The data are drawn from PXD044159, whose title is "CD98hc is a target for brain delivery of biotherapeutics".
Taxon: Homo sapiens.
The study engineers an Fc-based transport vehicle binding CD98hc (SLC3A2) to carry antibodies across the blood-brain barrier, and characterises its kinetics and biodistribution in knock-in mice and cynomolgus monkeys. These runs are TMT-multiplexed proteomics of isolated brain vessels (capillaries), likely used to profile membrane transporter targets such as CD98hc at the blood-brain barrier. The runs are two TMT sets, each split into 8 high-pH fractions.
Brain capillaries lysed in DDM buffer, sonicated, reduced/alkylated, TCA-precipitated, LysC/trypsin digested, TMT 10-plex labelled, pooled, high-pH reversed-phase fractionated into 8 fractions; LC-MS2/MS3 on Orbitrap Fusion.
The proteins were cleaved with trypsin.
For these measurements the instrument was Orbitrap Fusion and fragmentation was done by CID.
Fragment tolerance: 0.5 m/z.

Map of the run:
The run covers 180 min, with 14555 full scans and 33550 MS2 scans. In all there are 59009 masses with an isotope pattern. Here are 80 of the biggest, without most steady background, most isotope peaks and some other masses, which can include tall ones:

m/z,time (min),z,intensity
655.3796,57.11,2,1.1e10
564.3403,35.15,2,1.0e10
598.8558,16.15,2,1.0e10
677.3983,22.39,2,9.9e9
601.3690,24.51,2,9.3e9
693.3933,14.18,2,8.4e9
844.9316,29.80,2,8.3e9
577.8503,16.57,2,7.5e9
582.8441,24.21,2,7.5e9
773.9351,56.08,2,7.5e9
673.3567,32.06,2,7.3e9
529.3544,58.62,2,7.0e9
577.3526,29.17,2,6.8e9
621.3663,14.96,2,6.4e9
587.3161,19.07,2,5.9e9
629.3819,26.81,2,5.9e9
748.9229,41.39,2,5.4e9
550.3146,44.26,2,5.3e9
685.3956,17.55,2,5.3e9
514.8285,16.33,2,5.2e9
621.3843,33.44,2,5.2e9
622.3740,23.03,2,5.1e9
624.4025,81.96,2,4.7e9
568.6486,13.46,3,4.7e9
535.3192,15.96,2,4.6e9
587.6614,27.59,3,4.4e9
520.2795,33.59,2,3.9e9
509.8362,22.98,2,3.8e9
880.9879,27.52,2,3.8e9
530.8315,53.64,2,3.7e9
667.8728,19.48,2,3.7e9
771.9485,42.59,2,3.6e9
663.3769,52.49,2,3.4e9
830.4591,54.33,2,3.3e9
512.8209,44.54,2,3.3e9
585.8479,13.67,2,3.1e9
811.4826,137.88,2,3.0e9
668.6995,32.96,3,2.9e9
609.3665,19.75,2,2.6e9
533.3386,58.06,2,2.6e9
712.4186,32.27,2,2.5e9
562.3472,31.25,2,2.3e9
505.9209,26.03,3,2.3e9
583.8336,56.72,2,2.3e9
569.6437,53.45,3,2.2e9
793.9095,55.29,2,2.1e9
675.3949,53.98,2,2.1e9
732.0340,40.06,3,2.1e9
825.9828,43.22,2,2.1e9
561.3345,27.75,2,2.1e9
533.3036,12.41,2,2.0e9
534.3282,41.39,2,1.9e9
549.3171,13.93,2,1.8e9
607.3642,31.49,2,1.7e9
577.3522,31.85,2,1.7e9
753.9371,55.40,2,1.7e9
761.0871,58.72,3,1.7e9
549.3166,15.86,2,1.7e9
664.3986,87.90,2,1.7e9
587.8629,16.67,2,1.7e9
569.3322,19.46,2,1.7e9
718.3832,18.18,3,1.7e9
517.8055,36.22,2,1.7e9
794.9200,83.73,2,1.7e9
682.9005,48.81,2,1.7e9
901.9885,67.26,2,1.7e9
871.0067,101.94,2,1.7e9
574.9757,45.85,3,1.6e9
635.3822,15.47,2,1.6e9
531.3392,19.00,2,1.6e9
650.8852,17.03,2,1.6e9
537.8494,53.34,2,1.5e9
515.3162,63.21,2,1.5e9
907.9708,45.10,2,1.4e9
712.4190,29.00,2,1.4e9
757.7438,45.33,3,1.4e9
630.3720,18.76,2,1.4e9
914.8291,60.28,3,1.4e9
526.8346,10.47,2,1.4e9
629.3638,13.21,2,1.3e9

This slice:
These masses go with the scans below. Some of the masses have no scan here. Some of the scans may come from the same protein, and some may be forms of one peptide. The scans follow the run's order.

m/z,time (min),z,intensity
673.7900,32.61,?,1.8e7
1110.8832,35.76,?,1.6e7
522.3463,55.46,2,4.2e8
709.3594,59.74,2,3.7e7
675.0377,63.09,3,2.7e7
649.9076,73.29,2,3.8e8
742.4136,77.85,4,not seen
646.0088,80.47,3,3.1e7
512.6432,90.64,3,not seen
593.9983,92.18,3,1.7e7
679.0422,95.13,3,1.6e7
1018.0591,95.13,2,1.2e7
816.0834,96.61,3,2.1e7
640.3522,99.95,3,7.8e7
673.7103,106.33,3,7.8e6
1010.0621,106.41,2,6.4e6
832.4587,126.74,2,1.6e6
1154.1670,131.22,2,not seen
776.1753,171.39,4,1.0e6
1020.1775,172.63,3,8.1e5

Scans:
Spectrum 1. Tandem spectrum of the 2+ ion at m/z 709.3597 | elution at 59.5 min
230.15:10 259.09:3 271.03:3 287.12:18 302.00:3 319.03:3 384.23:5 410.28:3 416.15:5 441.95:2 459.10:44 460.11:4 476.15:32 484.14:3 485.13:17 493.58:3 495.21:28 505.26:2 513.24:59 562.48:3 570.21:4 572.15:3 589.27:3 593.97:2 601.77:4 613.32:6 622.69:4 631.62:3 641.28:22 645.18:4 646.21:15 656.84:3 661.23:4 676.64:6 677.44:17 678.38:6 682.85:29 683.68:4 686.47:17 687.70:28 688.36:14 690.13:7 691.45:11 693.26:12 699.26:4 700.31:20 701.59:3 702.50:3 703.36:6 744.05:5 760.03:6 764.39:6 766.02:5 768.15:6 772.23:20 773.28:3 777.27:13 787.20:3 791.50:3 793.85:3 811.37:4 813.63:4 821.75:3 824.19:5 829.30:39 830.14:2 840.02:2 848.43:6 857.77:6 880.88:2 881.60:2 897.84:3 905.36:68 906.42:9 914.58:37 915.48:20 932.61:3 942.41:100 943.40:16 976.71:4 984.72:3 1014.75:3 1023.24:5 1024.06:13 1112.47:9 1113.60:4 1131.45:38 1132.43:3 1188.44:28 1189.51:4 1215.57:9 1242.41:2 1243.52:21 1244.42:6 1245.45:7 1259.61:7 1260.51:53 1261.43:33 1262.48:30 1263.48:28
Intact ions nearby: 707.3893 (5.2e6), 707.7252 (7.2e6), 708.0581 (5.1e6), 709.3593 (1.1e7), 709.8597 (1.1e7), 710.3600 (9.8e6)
First choice: [TMT6plex]-GPEGAMGLPGM[Oxidation]R
Confidence in the match: strong
Peaks accounted for:
942.41 → b8
905.36 → y9
513.24 → b3
459.10 → y4-17
829.30 → b7
1131.45 → y11
476.15 → y4
495.21 → b3-18
641.28 → b5
1243.52 → b11
700.31 → precursor-18^2+
772.23 → b6
287.12 → b1
485.13 → a3
943.40 → b8 13C
646.21 → y6
777.27 → y7
1215.57 → a11
906.42 → y9 13C
613.32 → a5
1244.42 → b11 13C
848.43 → y8
384.23 → b2
460.11 → y4-17 13C
811.37 → b7-18
570.21 → b4
773.28 → b6 13C
259.09 → a1
1132.43 → y11 13C
589.27 → y5
830.14 → b7 13C

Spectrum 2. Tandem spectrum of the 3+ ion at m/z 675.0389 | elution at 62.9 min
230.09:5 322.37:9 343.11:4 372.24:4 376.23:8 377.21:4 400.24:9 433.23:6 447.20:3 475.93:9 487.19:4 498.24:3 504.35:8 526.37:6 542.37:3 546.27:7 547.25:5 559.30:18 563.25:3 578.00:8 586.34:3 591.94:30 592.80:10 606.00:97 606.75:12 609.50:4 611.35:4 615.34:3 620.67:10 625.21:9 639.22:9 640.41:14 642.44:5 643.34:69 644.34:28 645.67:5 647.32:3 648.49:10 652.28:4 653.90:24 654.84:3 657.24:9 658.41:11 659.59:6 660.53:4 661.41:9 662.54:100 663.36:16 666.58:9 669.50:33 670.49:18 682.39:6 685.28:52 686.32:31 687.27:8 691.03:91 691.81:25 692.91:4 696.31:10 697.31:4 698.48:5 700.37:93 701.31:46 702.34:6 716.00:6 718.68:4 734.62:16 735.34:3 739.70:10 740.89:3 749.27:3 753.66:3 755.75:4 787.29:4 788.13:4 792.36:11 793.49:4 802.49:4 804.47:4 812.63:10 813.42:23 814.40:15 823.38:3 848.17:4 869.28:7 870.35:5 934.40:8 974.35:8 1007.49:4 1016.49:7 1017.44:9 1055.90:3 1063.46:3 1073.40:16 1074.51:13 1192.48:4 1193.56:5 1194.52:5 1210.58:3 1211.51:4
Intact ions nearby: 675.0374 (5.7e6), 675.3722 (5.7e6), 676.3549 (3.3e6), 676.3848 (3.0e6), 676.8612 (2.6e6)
First choice: [TMT6plex]-GIP[Oxidation]GDP[Oxidation]AFGHLGPP[Oxidation]GK[TMT6plex]
Confidence in the match: moderate
Peaks accounted for:
662.54 → b11^2+
606.00 → b10^2+
700.37 → y5
691.03 → b12^2+
643.34 → y4
685.28 → b5
701.31 → y5 13C
644.34 → y4 13C
813.42 → y6
1073.40 → b9
814.40 → y6 13C
1074.51 → b9 13C
739.70 → b13^2+
812.63 → y14^2+
400.24 → b2
475.93 → y7^2+
322.37 → y4^2+
578.00 → y9^2+
376.23 → y1
546.27 → y3
1016.49 → b8
433.23 → y2
1192.48 → b10-18
372.24 → a2
1007.49 → y8
1210.58 → b10

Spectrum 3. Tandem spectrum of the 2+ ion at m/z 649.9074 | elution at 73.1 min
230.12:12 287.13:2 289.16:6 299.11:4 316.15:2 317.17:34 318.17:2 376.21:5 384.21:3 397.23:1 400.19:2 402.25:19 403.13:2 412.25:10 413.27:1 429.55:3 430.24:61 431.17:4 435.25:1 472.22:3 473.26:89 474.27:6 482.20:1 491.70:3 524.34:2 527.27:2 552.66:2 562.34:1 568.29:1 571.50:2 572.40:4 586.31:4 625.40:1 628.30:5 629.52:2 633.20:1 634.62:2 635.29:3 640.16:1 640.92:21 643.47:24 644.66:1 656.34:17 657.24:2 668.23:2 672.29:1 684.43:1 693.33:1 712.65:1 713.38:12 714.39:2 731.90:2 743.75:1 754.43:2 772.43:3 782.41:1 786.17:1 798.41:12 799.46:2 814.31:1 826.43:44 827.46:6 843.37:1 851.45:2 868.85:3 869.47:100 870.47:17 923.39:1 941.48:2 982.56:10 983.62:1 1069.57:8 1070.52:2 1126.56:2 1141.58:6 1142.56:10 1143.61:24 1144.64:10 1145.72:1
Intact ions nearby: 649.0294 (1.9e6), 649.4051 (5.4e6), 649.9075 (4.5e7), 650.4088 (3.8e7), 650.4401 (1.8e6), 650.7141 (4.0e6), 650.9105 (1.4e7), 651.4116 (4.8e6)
First choice: [TMT6plex]-SLPEGLPK[TMT6plex]
Confidence in the match: very strong
Peaks accounted for:
869.47 → y6
473.26 → y2
430.24 → b2
826.43 → b6
317.17 → b1
643.47 → y4
640.92 → precursor-18^2+
402.25 → a2
656.34 → b4
870.47 → y6 13C
713.38 → b5
798.41 → a6
412.25 → b2-18
982.56 → y7
827.46 → b6 13C
289.16 → a1
474.27 → y2 13C
628.30 → a4
376.21 → y1
431.17 → b2 13C
586.31 → y3
772.43 → y5
491.70 → y7^2+
851.45 → y6-18
714.39 → b5 13C
657.24 → b4 13C
983.62 → y7 13C
413.27 → b2-18 13C
644.66 → y4 13C

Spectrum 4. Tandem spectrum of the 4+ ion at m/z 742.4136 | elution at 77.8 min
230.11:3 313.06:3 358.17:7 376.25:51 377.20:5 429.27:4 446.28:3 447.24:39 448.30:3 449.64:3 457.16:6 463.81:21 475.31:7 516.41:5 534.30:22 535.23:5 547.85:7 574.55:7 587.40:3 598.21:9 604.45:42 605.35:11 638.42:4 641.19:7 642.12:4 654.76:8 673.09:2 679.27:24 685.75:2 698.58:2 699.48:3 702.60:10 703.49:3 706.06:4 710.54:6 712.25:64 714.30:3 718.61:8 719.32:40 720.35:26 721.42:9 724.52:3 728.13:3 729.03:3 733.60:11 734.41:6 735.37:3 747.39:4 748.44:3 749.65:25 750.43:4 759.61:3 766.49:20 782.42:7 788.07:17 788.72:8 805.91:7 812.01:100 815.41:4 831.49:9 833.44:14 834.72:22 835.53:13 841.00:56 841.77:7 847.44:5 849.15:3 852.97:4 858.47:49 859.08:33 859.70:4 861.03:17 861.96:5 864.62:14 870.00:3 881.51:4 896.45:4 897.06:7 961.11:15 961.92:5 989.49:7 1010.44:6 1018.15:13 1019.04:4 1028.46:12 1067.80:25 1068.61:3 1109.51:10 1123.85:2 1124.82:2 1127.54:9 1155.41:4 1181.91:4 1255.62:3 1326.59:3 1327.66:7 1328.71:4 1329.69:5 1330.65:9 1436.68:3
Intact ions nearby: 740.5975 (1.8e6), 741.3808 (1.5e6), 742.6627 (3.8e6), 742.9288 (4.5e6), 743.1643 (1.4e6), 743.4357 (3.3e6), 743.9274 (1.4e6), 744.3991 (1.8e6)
First choice: [TMT6plex]-SPRPTSAPAITQGQVAEGGVLDASAK[TMT6plex]
Confidence in the match: very strong
Peaks accounted for:
376.25 → y1
604.45 → b10^2+
719.32 → b12^2+
447.24 → y2
720.35 → y5
1067.80 → b20^2+
534.30 → y3
463.81 → b7^2+
861.03 → b15^2+
961.11 → b17^2+
833.44 → y6
1018.15 → b19^2+
1028.46 → y9-18
605.35 → y4
721.42 → y5 13C
654.76 → b11^2+
358.17 → y1-18
1327.66 → y12-18
377.20 → y1 13C
535.23 → y3 13C
429.27 → y2-18
896.45 → b16^2+
747.39 → b13^2+
815.41 → y6-18
587.40 → y4-18
1436.68 → b12
448.30 → y2 13C

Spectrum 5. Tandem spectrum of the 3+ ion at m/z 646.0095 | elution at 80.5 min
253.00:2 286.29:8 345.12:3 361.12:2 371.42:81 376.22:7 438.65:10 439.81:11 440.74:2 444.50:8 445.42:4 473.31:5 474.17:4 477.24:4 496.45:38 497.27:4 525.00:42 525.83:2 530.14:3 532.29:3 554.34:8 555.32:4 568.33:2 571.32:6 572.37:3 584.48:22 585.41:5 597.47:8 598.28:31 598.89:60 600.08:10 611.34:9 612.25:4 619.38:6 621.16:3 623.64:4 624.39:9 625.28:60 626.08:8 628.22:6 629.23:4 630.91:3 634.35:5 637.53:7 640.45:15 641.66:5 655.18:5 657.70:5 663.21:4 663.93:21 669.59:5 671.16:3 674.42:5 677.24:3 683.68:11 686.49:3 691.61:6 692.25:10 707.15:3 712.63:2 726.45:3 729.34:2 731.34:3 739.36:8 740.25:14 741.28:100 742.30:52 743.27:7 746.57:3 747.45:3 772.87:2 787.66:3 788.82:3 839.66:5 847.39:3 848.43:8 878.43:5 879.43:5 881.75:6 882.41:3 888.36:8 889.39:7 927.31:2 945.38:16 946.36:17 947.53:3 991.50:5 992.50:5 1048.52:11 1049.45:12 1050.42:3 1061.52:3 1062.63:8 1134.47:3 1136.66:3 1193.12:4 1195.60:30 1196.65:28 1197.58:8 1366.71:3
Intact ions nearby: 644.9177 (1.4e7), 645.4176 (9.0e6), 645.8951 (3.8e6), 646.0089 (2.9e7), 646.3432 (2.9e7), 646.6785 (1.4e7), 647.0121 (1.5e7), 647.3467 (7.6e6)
First choice: [TMT6plex]-AGPVGPP[Oxidation]GLGFP[Oxidation]GPP[Oxidation]GER
Confidence in the match: moderate
Peaks accounted for:
741.28 → y7
371.42 → y7^2+
742.30 → y7 13C
525.00 → b10^2+
496.45 → b9^2+
598.28 → b11^2+
1195.60 → b11
1196.65 → b11 13C
945.38 → y9
1048.52 → b10
439.81 → b8^2+
692.25 → y14^2+
611.34 → b5
554.34 → b4
888.36 → y8
628.22 → y6
571.32 → y5
878.43 → b8
991.50 → b9
473.31 → y9^2+
555.32 → b4 13C
612.25 → b5 13C
572.37 → y5 13C
361.12 → y3

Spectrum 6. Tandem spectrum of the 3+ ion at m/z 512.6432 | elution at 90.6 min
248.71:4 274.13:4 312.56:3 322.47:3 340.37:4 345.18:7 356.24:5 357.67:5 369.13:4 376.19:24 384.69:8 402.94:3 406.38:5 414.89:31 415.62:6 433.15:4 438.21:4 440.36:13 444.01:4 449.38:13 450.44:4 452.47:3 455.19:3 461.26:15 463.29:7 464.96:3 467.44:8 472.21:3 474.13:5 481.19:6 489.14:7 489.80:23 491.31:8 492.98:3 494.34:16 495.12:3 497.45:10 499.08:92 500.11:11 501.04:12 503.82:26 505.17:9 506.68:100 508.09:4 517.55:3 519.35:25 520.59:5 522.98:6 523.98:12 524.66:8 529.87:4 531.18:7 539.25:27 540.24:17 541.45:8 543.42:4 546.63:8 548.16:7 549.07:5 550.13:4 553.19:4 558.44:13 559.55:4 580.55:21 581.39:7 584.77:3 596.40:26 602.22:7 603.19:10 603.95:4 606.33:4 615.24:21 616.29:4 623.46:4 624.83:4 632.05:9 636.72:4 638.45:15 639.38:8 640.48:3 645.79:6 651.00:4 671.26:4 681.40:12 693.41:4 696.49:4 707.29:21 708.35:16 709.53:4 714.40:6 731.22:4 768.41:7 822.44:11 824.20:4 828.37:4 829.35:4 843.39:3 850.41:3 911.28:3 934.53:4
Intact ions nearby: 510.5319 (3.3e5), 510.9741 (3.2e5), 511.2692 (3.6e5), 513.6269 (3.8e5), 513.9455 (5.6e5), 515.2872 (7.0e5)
First choice: [TMT6plex]-GVIPPEVGNVAVR
Confidence in the match: very strong
Peaks accounted for:
506.68 → precursor-18^3+
499.08 → b3
596.40 → b4 or b10^2+
519.35 → y10^2+
489.80 → b8^2+
615.24 → y6
461.26 → b7^2+
558.44 → y5
681.40 → b12^2+
822.44 → b6
500.11 → b3 13C
632.05 → b11^2+
546.63 → b9^2+
345.18 → y3
714.40 → y7
559.55 → y5 13C
616.29 → y6 13C
693.41 → b5
274.13 → y2
843.39 → y8

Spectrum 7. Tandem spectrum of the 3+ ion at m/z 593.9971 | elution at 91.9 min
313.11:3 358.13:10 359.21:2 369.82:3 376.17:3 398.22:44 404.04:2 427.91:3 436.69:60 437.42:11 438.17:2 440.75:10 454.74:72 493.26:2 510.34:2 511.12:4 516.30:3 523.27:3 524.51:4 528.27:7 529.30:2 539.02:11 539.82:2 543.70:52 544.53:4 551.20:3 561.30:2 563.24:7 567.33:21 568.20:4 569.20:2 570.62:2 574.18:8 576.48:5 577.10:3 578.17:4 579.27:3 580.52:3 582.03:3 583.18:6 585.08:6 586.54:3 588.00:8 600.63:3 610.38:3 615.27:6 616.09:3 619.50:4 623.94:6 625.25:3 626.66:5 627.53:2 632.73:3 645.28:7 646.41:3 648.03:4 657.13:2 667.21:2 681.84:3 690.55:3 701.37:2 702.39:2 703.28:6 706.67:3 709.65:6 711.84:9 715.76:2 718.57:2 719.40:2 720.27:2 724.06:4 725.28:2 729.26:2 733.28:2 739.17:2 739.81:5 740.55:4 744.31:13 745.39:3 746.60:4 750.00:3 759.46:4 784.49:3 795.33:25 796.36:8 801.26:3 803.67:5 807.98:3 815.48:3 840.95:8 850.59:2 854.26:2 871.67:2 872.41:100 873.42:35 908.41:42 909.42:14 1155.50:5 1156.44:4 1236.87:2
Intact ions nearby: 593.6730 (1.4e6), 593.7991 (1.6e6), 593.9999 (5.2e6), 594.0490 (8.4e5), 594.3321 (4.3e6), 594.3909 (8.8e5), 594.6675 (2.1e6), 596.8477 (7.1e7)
First choice: [TMT6plex]-GAP[Oxidation]GPP[Oxidation]GLP[Oxidation]GSVDLLR
Confidence in the match: moderate
Peaks accounted for:
872.41 → y8
454.74 → b8^2+
436.69 → y8^2+
398.22 → b7^2+
908.41 → b8
873.42 → y8 13C
795.33 → b7
909.42 → b8 13C
358.13 → b2
711.84 → y14^2+
574.18 → b11-18^2+
588.00 → precursor-18^3+
796.36 → b7 13C
528.27 → b4
615.27 → y5
1155.50 → y11
759.46 → y7
1156.44 → y11 13C
516.30 → y4
625.25 → b5
720.27 → b6-18
529.30 → b4 13C
359.21 → b2 13C
493.26 → y9^2+

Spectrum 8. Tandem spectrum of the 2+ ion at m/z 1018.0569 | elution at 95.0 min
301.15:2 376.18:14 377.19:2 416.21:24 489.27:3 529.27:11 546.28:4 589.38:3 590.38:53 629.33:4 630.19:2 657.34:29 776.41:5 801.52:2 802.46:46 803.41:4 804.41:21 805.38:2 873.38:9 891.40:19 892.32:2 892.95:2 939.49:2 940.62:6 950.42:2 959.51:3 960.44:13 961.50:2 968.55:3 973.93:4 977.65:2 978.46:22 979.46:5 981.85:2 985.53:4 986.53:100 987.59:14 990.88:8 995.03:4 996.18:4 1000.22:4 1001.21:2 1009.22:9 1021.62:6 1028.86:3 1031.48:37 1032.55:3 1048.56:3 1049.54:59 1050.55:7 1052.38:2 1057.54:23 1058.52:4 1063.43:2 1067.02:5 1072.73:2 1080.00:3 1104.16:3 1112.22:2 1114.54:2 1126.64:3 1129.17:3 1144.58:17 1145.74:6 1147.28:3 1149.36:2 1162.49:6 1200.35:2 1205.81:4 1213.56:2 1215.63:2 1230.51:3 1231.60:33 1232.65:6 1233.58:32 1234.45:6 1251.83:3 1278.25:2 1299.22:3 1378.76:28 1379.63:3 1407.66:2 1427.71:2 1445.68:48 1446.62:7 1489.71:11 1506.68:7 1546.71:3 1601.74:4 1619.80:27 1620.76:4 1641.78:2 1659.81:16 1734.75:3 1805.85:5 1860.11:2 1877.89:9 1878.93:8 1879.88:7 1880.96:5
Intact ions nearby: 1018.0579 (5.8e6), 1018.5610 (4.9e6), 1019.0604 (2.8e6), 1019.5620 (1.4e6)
First choice: [TMT6plex]-ADLQFSSAP[Oxidation]APDTLK[TMT6plex]
Confidence in the match: strong
Peaks accounted for:
986.53 → y7
1049.54 → b8
590.38 → y3
1445.68 → b12
802.46 → y5
1031.48 → b8-18
1231.60 → y10
1233.58 → b10
657.34 → b4
1378.76 → y11
1619.80 → y13
416.21 → b2
1057.54 → y8
978.46 → b7
804.41 → b5
891.40 → b6
1144.58 → y9
1659.81 → b14
987.59 → y7 13C
376.18 → y1
960.44 → b7-18
529.27 → b3
1489.71 → y12-17
873.38 → b6-18
1009.22 → precursor-18^2+
1506.68 → y12
1050.55 → b8 13C
1446.62 → b12 13C
1234.45 → b10 13C
1232.65 → y10 13C
1145.74 → y9 13C
1162.49 → b9
776.41 → a5
979.46 → b7 13C
803.41 → y5 13C
1058.52 → y8 13C
1620.76 → y13 13C
1601.74 → y13-18
629.33 → a4
968.55 → y7-18
1379.63 → y11 13C
489.27 → y2
1546.71 → b13
1126.64 → y9-18
1213.56 → y10-18
1641.78 → b14-18
1215.63 → b10-18
377.19 → y1 13C
1427.71 → b12-18
301.15 → b1
892.32 → b6 13C
805.38 → b5 13C

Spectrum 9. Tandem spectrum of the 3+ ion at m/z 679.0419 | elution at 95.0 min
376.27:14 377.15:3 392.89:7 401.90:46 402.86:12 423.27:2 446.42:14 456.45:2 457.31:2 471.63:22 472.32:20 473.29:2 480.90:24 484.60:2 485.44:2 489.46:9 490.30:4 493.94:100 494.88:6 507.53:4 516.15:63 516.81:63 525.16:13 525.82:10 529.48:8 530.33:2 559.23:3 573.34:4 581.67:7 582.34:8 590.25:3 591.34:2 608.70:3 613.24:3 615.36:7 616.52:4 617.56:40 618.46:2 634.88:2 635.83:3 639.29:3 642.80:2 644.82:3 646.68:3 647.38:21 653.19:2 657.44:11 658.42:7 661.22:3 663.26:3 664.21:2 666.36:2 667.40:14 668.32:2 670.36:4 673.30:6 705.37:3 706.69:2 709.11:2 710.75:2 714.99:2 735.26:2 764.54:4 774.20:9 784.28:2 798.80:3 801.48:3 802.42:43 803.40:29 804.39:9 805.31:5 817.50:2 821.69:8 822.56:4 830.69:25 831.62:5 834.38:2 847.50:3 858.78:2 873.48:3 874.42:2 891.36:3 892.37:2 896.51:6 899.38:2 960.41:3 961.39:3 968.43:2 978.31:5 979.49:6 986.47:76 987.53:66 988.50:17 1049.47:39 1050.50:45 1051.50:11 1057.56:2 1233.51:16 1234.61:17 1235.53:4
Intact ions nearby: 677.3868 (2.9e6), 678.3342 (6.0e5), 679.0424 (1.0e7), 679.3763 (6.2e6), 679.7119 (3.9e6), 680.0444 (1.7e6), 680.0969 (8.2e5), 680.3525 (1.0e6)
Same neutral mass as scan 8, in a different charge state and at about the same time. Recurring here: scan 8's b6, b8, b10, y1, y5, y7 and y8.
First choice: [TMT6plex]-ADLQFSSAP[Oxidation]APDTLK[TMT6plex]
Confidence in the match: moderate
Peaks accounted for:
493.94 → y7^2+
986.47 → y7
516.15 → b8-18^2+
401.90 → y5^2+
802.42 → y5
617.56 → b10^2+
1049.47 → b8
830.69 → b14^2+
480.90 → b7-18^2+
472.32 → y2-17
1233.51 → b10
376.27 → y1
446.42 → b6^2+
525.16 → b8^2+
657.44 → b4 or b11-17^2+
489.46 → y2 or b7^2+
774.20 → b13^2+
529.48 → y8^2+
639.29 → b4-18
891.36 → b6
705.37 → y4
960.41 → b7-18
873.48 → y6
377.15 → y1 13C
892.37 → b6 13C
1057.56 → y8
473.29 → y2-17 13C

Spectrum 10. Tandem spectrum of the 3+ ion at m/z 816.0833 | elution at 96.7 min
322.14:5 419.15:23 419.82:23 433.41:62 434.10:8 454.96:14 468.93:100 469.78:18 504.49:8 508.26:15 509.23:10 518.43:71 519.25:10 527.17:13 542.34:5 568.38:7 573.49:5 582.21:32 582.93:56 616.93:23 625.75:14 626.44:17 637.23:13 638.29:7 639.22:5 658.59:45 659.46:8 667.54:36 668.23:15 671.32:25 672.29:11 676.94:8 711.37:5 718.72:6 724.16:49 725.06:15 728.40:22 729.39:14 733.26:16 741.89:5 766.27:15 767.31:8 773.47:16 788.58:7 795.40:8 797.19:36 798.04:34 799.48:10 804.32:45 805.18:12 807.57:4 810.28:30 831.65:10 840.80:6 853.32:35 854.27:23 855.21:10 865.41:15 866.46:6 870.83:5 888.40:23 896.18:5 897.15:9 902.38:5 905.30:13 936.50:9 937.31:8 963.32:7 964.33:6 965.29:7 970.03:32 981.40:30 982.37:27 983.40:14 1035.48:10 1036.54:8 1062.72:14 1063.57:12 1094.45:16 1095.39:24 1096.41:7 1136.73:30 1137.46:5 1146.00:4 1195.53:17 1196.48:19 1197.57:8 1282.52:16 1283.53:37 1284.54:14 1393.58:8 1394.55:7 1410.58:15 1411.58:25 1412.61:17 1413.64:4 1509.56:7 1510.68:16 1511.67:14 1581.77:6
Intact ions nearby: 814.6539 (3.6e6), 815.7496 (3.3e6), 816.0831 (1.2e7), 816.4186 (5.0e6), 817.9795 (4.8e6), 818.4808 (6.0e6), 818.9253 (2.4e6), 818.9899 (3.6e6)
First choice: [TMT6plex]-AQLEGHAVQ[Deamidated]STLQSEEWFR
Confidence in the match: moderate
Runners-up: [TMT6plex]-AQLEGHAVQSTLQ[Deamidated]SEEWFR - very weak
Positional isomers that this scan does not fully resolve.
Peaks accounted for under the best match:
468.93 → b7^2+
518.43 → b8^2+
433.41 → b6^2+
582.93 → b9^2+
797.19 → b13^2+
853.32 → y6
970.03 → b16^2+
810.28 → precursor-18^3+
1136.73 → b18^2+
981.40 → y7
1411.58 → y11
671.32 → b4
854.27 → y6 13C
888.40 → y15^2+
728.40 → b5
1412.61 → y11 13C
1195.53 → y9
626.44 → b10^2+
1510.68 → y12
1282.52 → y10
1094.45 → y8
733.26 → b12^2+
766.27 → y5
508.26 → y3
865.41 → b6
1511.67 → y12 13C
905.30 → b15^2+
637.23 → y4
672.29 → b4 13C
1035.48 → b8
936.50 → b7
676.94 → b11^2+
1036.54 → b8 13C
767.31 → y5 13C
1393.58 → y11-18
788.58 → b13-18^2+
963.32 → y7-18
1394.55 → y11-18 13C
638.29 → y4 13C
1581.77 → y13
866.46 → b6 13C
840.80 → b14^2+
542.34 → b3
711.37 → b5-17
322.14 → y2

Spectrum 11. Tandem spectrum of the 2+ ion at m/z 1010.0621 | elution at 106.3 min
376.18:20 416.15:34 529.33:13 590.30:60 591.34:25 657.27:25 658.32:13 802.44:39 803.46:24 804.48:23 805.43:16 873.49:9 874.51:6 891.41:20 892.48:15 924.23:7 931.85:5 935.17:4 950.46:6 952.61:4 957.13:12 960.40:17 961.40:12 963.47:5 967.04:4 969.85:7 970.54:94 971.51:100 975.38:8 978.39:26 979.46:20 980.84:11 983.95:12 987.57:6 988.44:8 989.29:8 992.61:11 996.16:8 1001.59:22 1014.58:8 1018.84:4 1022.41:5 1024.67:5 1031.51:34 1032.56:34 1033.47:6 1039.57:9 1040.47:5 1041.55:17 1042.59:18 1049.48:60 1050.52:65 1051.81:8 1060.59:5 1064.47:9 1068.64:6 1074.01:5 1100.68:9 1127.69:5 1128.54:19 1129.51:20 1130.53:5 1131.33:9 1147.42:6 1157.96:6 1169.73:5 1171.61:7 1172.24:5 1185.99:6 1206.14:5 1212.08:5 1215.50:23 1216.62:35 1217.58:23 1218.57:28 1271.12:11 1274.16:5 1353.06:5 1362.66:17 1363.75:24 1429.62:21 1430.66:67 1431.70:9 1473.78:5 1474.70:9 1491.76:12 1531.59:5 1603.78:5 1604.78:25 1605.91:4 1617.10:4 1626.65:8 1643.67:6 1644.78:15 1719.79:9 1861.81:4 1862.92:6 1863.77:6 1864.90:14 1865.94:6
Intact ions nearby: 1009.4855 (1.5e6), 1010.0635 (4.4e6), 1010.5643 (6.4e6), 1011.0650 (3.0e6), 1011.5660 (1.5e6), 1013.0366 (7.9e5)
Relative to scan 8, the neutral mass is about 15.99 Da lighter. Shared peaks include that scan's b3, b4, b6, b7, b8, y1, y3 and y5. Moved by the same mass: that scan's b10 to 1217.58, b12 to 1429.62, b14 to 1643.67, y7 to 970.54, y8 to 1041.55.
First choice: [TMT6plex]-ADLQFSSAPAPDTLK[TMT6plex]
Confidence in the match: very strong
Peaks accounted for:
970.54 → y7
590.30 → y3
1049.48 → b8
802.44 → y5
416.15 → b2
1031.51 → b8-18
978.39 → b7
591.34 → y3 13C
657.27 → b4
803.46 → y5 13C
1217.58 → b10
1215.50 → y10
1429.62 → b12
1129.51 → b9-17
891.41 → b6
979.46 → b7 13C
376.18 → y1
1128.54 → y9 or b9-18
960.40 → b7-18
1041.55 → y8
1362.66 → y11
892.48 → b6 13C
658.32 → b4 13C
529.33 → b3
873.49 → y6
1626.65 → b14-17
950.46 → a7
1643.67 → b14
1603.78 → y13
1130.53 → b9-17 13C
1473.78 → y12-17
952.61 → y7-18

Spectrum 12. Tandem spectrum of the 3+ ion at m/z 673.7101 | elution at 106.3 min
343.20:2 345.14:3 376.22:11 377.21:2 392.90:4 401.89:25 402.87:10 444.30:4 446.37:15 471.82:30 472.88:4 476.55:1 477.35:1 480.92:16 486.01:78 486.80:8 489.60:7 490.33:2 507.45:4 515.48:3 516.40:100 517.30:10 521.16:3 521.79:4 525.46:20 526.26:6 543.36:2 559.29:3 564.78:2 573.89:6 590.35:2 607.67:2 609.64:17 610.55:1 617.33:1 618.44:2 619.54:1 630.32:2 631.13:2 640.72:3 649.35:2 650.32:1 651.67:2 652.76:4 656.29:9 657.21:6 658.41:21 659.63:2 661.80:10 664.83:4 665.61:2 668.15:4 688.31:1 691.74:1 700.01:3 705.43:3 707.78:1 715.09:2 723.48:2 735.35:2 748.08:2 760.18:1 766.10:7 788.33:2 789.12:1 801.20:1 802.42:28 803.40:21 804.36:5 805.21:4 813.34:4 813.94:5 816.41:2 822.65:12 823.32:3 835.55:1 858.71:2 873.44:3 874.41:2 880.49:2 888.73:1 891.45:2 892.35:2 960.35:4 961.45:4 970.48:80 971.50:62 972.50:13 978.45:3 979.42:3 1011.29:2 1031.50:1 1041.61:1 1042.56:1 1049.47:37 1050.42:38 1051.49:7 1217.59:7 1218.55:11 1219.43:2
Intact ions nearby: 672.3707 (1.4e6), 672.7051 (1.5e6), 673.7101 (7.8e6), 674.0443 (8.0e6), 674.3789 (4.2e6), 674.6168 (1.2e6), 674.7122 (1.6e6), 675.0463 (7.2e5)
Same neutral mass as scan 11, at another charge and at about the same time. Recurring here: scan 11's b7, b8, b10, y1, y3 and y7.
First choice: [TMT6plex]-ADLQFSSAPAPDTLK[TMT6plex]
Confidence in the match: very strong
Peaks accounted for:
516.40 → b8-18^2+
970.48 → y7
486.01 → y7^2+
971.50 → y7 13C
1049.47 → b8
802.42 → y5 or y13^2+
401.89 → y5^2+
525.46 → b8^2+
609.64 → b10^2+
480.92 → b7-18^2+
446.37 → b6^2+
822.65 → b14^2+
376.22 → y1
1217.59 → b10
573.89 → b9^2+
978.45 → b7
705.43 → y4
521.16 → y8^2+
590.35 → y3
377.21 → y1 13C

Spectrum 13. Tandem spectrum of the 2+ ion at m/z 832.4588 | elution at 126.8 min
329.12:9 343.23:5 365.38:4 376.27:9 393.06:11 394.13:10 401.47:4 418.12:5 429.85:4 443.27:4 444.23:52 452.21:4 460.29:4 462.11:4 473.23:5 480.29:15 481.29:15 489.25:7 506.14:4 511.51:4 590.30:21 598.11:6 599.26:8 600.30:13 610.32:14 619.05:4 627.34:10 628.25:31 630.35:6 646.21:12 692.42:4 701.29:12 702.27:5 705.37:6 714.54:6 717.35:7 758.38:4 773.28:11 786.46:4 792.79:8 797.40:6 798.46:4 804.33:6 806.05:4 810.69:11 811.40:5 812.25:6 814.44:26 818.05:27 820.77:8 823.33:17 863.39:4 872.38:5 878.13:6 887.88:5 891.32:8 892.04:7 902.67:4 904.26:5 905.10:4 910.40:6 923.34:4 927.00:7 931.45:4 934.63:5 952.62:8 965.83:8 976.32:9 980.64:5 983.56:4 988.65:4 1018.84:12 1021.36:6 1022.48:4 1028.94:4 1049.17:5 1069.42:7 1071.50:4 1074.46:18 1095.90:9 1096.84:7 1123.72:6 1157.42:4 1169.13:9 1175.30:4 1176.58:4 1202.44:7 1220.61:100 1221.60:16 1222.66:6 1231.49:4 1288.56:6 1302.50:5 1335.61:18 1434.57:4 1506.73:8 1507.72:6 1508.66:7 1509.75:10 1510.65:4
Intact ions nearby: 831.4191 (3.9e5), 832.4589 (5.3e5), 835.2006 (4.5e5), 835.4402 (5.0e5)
First choice: [TMT6plex]-VDPTMWDTIK[TMT6plex]
Confidence in the match: very strong
Peaks accounted for:
1220.61 → y8
444.23 → b2
590.30 → y3
1074.46 → b7
1335.61 → y9
823.33 → precursor-18^2+
1221.60 → y8 13C
773.28 → b5
376.27 → y1
329.12 → b1
489.25 → y2
1288.56 → b9
705.37 → y4
1157.42 → b8-18
931.45 → a6

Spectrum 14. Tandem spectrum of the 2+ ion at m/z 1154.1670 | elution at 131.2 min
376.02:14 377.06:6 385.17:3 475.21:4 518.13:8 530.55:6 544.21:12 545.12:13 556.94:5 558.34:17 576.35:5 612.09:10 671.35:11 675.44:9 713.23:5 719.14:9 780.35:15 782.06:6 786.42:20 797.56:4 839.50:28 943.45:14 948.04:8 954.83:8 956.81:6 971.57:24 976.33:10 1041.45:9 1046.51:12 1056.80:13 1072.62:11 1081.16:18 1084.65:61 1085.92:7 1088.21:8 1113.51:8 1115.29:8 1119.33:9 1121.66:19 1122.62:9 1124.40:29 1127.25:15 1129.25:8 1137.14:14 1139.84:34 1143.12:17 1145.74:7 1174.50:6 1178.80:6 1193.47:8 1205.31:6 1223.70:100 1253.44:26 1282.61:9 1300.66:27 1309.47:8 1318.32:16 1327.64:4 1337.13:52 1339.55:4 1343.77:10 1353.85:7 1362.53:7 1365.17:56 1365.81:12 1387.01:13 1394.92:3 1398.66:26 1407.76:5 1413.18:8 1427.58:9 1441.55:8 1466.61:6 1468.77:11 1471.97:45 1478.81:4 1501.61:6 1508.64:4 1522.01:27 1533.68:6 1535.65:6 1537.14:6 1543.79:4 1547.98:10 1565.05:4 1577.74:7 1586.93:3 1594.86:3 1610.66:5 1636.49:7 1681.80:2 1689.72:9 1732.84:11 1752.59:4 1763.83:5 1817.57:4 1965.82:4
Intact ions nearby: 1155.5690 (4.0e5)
First choice: [TMT6plex]-TLNIN[Deamidated]GQIPTGEGPPLVK[TMT6plex]
Confidence in the match: very strong
Peaks accounted for:
1223.70 → y10
1084.65 → b8
839.50 → y6
1522.01 → y13
971.57 → b7
786.42 → b5
558.34 → b3
943.45 → a7
671.35 → b4
1468.77 → b12
1282.61 → b10
475.21 → y2
1594.86 → a14

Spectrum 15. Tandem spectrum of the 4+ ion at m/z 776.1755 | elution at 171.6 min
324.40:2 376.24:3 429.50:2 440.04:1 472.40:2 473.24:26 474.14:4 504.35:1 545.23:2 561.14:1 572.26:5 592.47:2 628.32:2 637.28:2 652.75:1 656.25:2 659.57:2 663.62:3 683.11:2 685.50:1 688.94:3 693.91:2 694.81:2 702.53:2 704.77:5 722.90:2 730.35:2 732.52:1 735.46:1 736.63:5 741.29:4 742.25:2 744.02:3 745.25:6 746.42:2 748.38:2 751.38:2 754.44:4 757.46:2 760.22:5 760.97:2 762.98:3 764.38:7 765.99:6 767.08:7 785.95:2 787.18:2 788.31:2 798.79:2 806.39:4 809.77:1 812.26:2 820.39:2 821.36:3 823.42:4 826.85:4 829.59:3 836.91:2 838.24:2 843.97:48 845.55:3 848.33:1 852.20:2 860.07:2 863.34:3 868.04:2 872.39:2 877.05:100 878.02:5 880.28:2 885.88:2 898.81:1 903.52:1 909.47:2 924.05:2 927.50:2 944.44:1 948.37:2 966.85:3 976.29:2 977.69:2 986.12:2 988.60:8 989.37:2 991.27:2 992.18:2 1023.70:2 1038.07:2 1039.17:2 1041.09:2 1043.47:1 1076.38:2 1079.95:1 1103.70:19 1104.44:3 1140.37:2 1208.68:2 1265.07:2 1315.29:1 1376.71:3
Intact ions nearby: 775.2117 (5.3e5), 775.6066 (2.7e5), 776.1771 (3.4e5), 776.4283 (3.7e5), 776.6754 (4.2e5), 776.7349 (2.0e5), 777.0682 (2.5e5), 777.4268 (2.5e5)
First choice: [TMT6plex]-VPGSQLTLGYMEEHGFTEPILVPK[TMT6plex] with an M+1 precursor
Confidence in the match: very strong
Peaks accounted for:
877.05 → b22^3+ or b14-18^2+
843.97 → b21^3+ or y20^3+
473.24 → y2
1103.70 → b18^2+
988.60 → b16^2+
572.26 → y3
474.14 → y2 13C
1376.71 → b11
376.24 → y1
1208.68 → b20^2+

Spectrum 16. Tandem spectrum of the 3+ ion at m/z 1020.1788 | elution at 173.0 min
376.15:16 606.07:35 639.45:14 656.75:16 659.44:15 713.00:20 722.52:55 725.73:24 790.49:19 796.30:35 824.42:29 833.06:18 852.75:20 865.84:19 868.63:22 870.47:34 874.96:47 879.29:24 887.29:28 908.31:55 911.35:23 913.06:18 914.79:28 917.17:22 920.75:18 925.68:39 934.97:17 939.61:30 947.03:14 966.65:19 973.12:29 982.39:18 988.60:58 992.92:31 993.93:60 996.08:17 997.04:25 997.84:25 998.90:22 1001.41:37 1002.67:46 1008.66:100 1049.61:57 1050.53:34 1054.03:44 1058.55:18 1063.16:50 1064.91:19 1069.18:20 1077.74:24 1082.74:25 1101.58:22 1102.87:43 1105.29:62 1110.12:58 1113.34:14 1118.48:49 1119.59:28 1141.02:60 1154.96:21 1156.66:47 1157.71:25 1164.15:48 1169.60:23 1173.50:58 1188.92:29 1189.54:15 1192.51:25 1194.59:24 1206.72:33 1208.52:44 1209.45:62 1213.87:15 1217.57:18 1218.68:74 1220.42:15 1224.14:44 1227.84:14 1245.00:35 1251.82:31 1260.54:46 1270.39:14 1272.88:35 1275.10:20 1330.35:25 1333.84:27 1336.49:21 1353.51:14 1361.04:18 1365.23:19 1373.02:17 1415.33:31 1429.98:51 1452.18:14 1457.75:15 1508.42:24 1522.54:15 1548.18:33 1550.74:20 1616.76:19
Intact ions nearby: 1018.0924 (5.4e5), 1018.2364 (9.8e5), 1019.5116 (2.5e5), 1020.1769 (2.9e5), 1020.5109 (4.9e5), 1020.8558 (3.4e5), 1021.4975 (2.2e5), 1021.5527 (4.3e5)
First choice: [TMT6plex]-TDSEDNPQTLLFSATC[Carbamidomethyl]PQWVYK[TMT6plex]
Confidence in the match: strong
Peaks accounted for:
1209.45 → y7
988.60 → b7
1049.61 → y6
722.52 → b11^2+
1118.48 → b18^2+
874.96 → b14^2+
1260.54 → b20^2+
1054.03 → b17^2+
925.68 → b15^2+
796.30 → b12^2+
1050.53 → y6 13C
1251.82 → b20-18^2+
824.42 → y4
1192.51 → y7-17
1217.57 → b9
376.15 → y1

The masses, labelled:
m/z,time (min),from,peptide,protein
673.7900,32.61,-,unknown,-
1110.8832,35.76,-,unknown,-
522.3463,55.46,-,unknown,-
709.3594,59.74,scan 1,[TMT6plex]-GPEGAMGLPGM[Oxidation]R,COL4A4
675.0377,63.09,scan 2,[TMT6plex]-GIP[Oxidation]GDP[Oxidation]AFGHLGPP[Oxidation]GK[TMT6plex] (uncertain),"COL4A4, if the peptide is right"
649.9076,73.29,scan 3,[TMT6plex]-SLPEGLPK[TMT6plex],NEFH
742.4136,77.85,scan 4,[TMT6plex]-SPRPTSAPAITQGQVAEGGVLDASAK[TMT6plex],EPB41
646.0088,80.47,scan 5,[TMT6plex]-AGPVGPP[Oxidation]GLGFP[Oxidation]GPP[Oxidation]GER (uncertain),"COL4A4, if the peptide is right"
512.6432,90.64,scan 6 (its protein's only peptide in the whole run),[TMT6plex]-GVIPPEVGNVAVR,ENGASE (rests on one peptide)
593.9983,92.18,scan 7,[TMT6plex]-GAP[Oxidation]GPP[Oxidation]GLP[Oxidation]GSVDLLR (uncertain),"COL4A4, if the peptide is right"
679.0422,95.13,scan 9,[TMT6plex]-ADLQFSSAP[Oxidation]APDTLK[TMT6plex] (uncertain),"COL4A4, if the peptide is right"
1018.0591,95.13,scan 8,[TMT6plex]-ADLQFSSAP[Oxidation]APDTLK[TMT6plex],COL4A4
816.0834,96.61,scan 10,[TMT6plex]-AQLEGHAVQ[Deamidated]STLQSEEWFR (site uncertain),NEFH
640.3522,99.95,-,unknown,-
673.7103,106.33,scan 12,[TMT6plex]-ADLQFSSAPAPDTLK[TMT6plex],COL4A4
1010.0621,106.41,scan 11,[TMT6plex]-ADLQFSSAPAPDTLK[TMT6plex],COL4A4
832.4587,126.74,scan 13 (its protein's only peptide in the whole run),[TMT6plex]-VDPTMWDTIK[TMT6plex],PARP14 (rests on one peptide)
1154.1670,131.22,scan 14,[TMT6plex]-TLNIN[Deamidated]GQIPTGEGPPLVK[TMT6plex],EPB41
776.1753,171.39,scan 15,[TMT6plex]-VPGSQLTLGYMEEHGFTEPILVPK[TMT6plex] with an M+1 precursor,PHF2
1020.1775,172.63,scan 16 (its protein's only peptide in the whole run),[TMT6plex]-TDSEDNPQTLLFSATC[Carbamidomethyl]PQWVYK[TMT6plex],DDX50 (rests on one peptide)

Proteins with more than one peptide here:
- Scans 1, 8, 11 and 12: 2 peptides of Collagen alpha-4(IV) chain (COL4A4, P53420). These scans cover residues 1389-1400 and 1657-1671 of its 1690 residues. Scans 2, 5, 7 and 9 may belong here too.
- Scans 3 and 10: 2 peptides of Neurofilament heavy polypeptide (NEFH, P12036). These scans cover residues 276-294 and 421-428 of its 1020 residues.
- Scans 4 and 14: 2 peptides of Protein 4.1 (EPB41, P11171). These scans cover residues 555-580 and 716-733 of its 864 residues.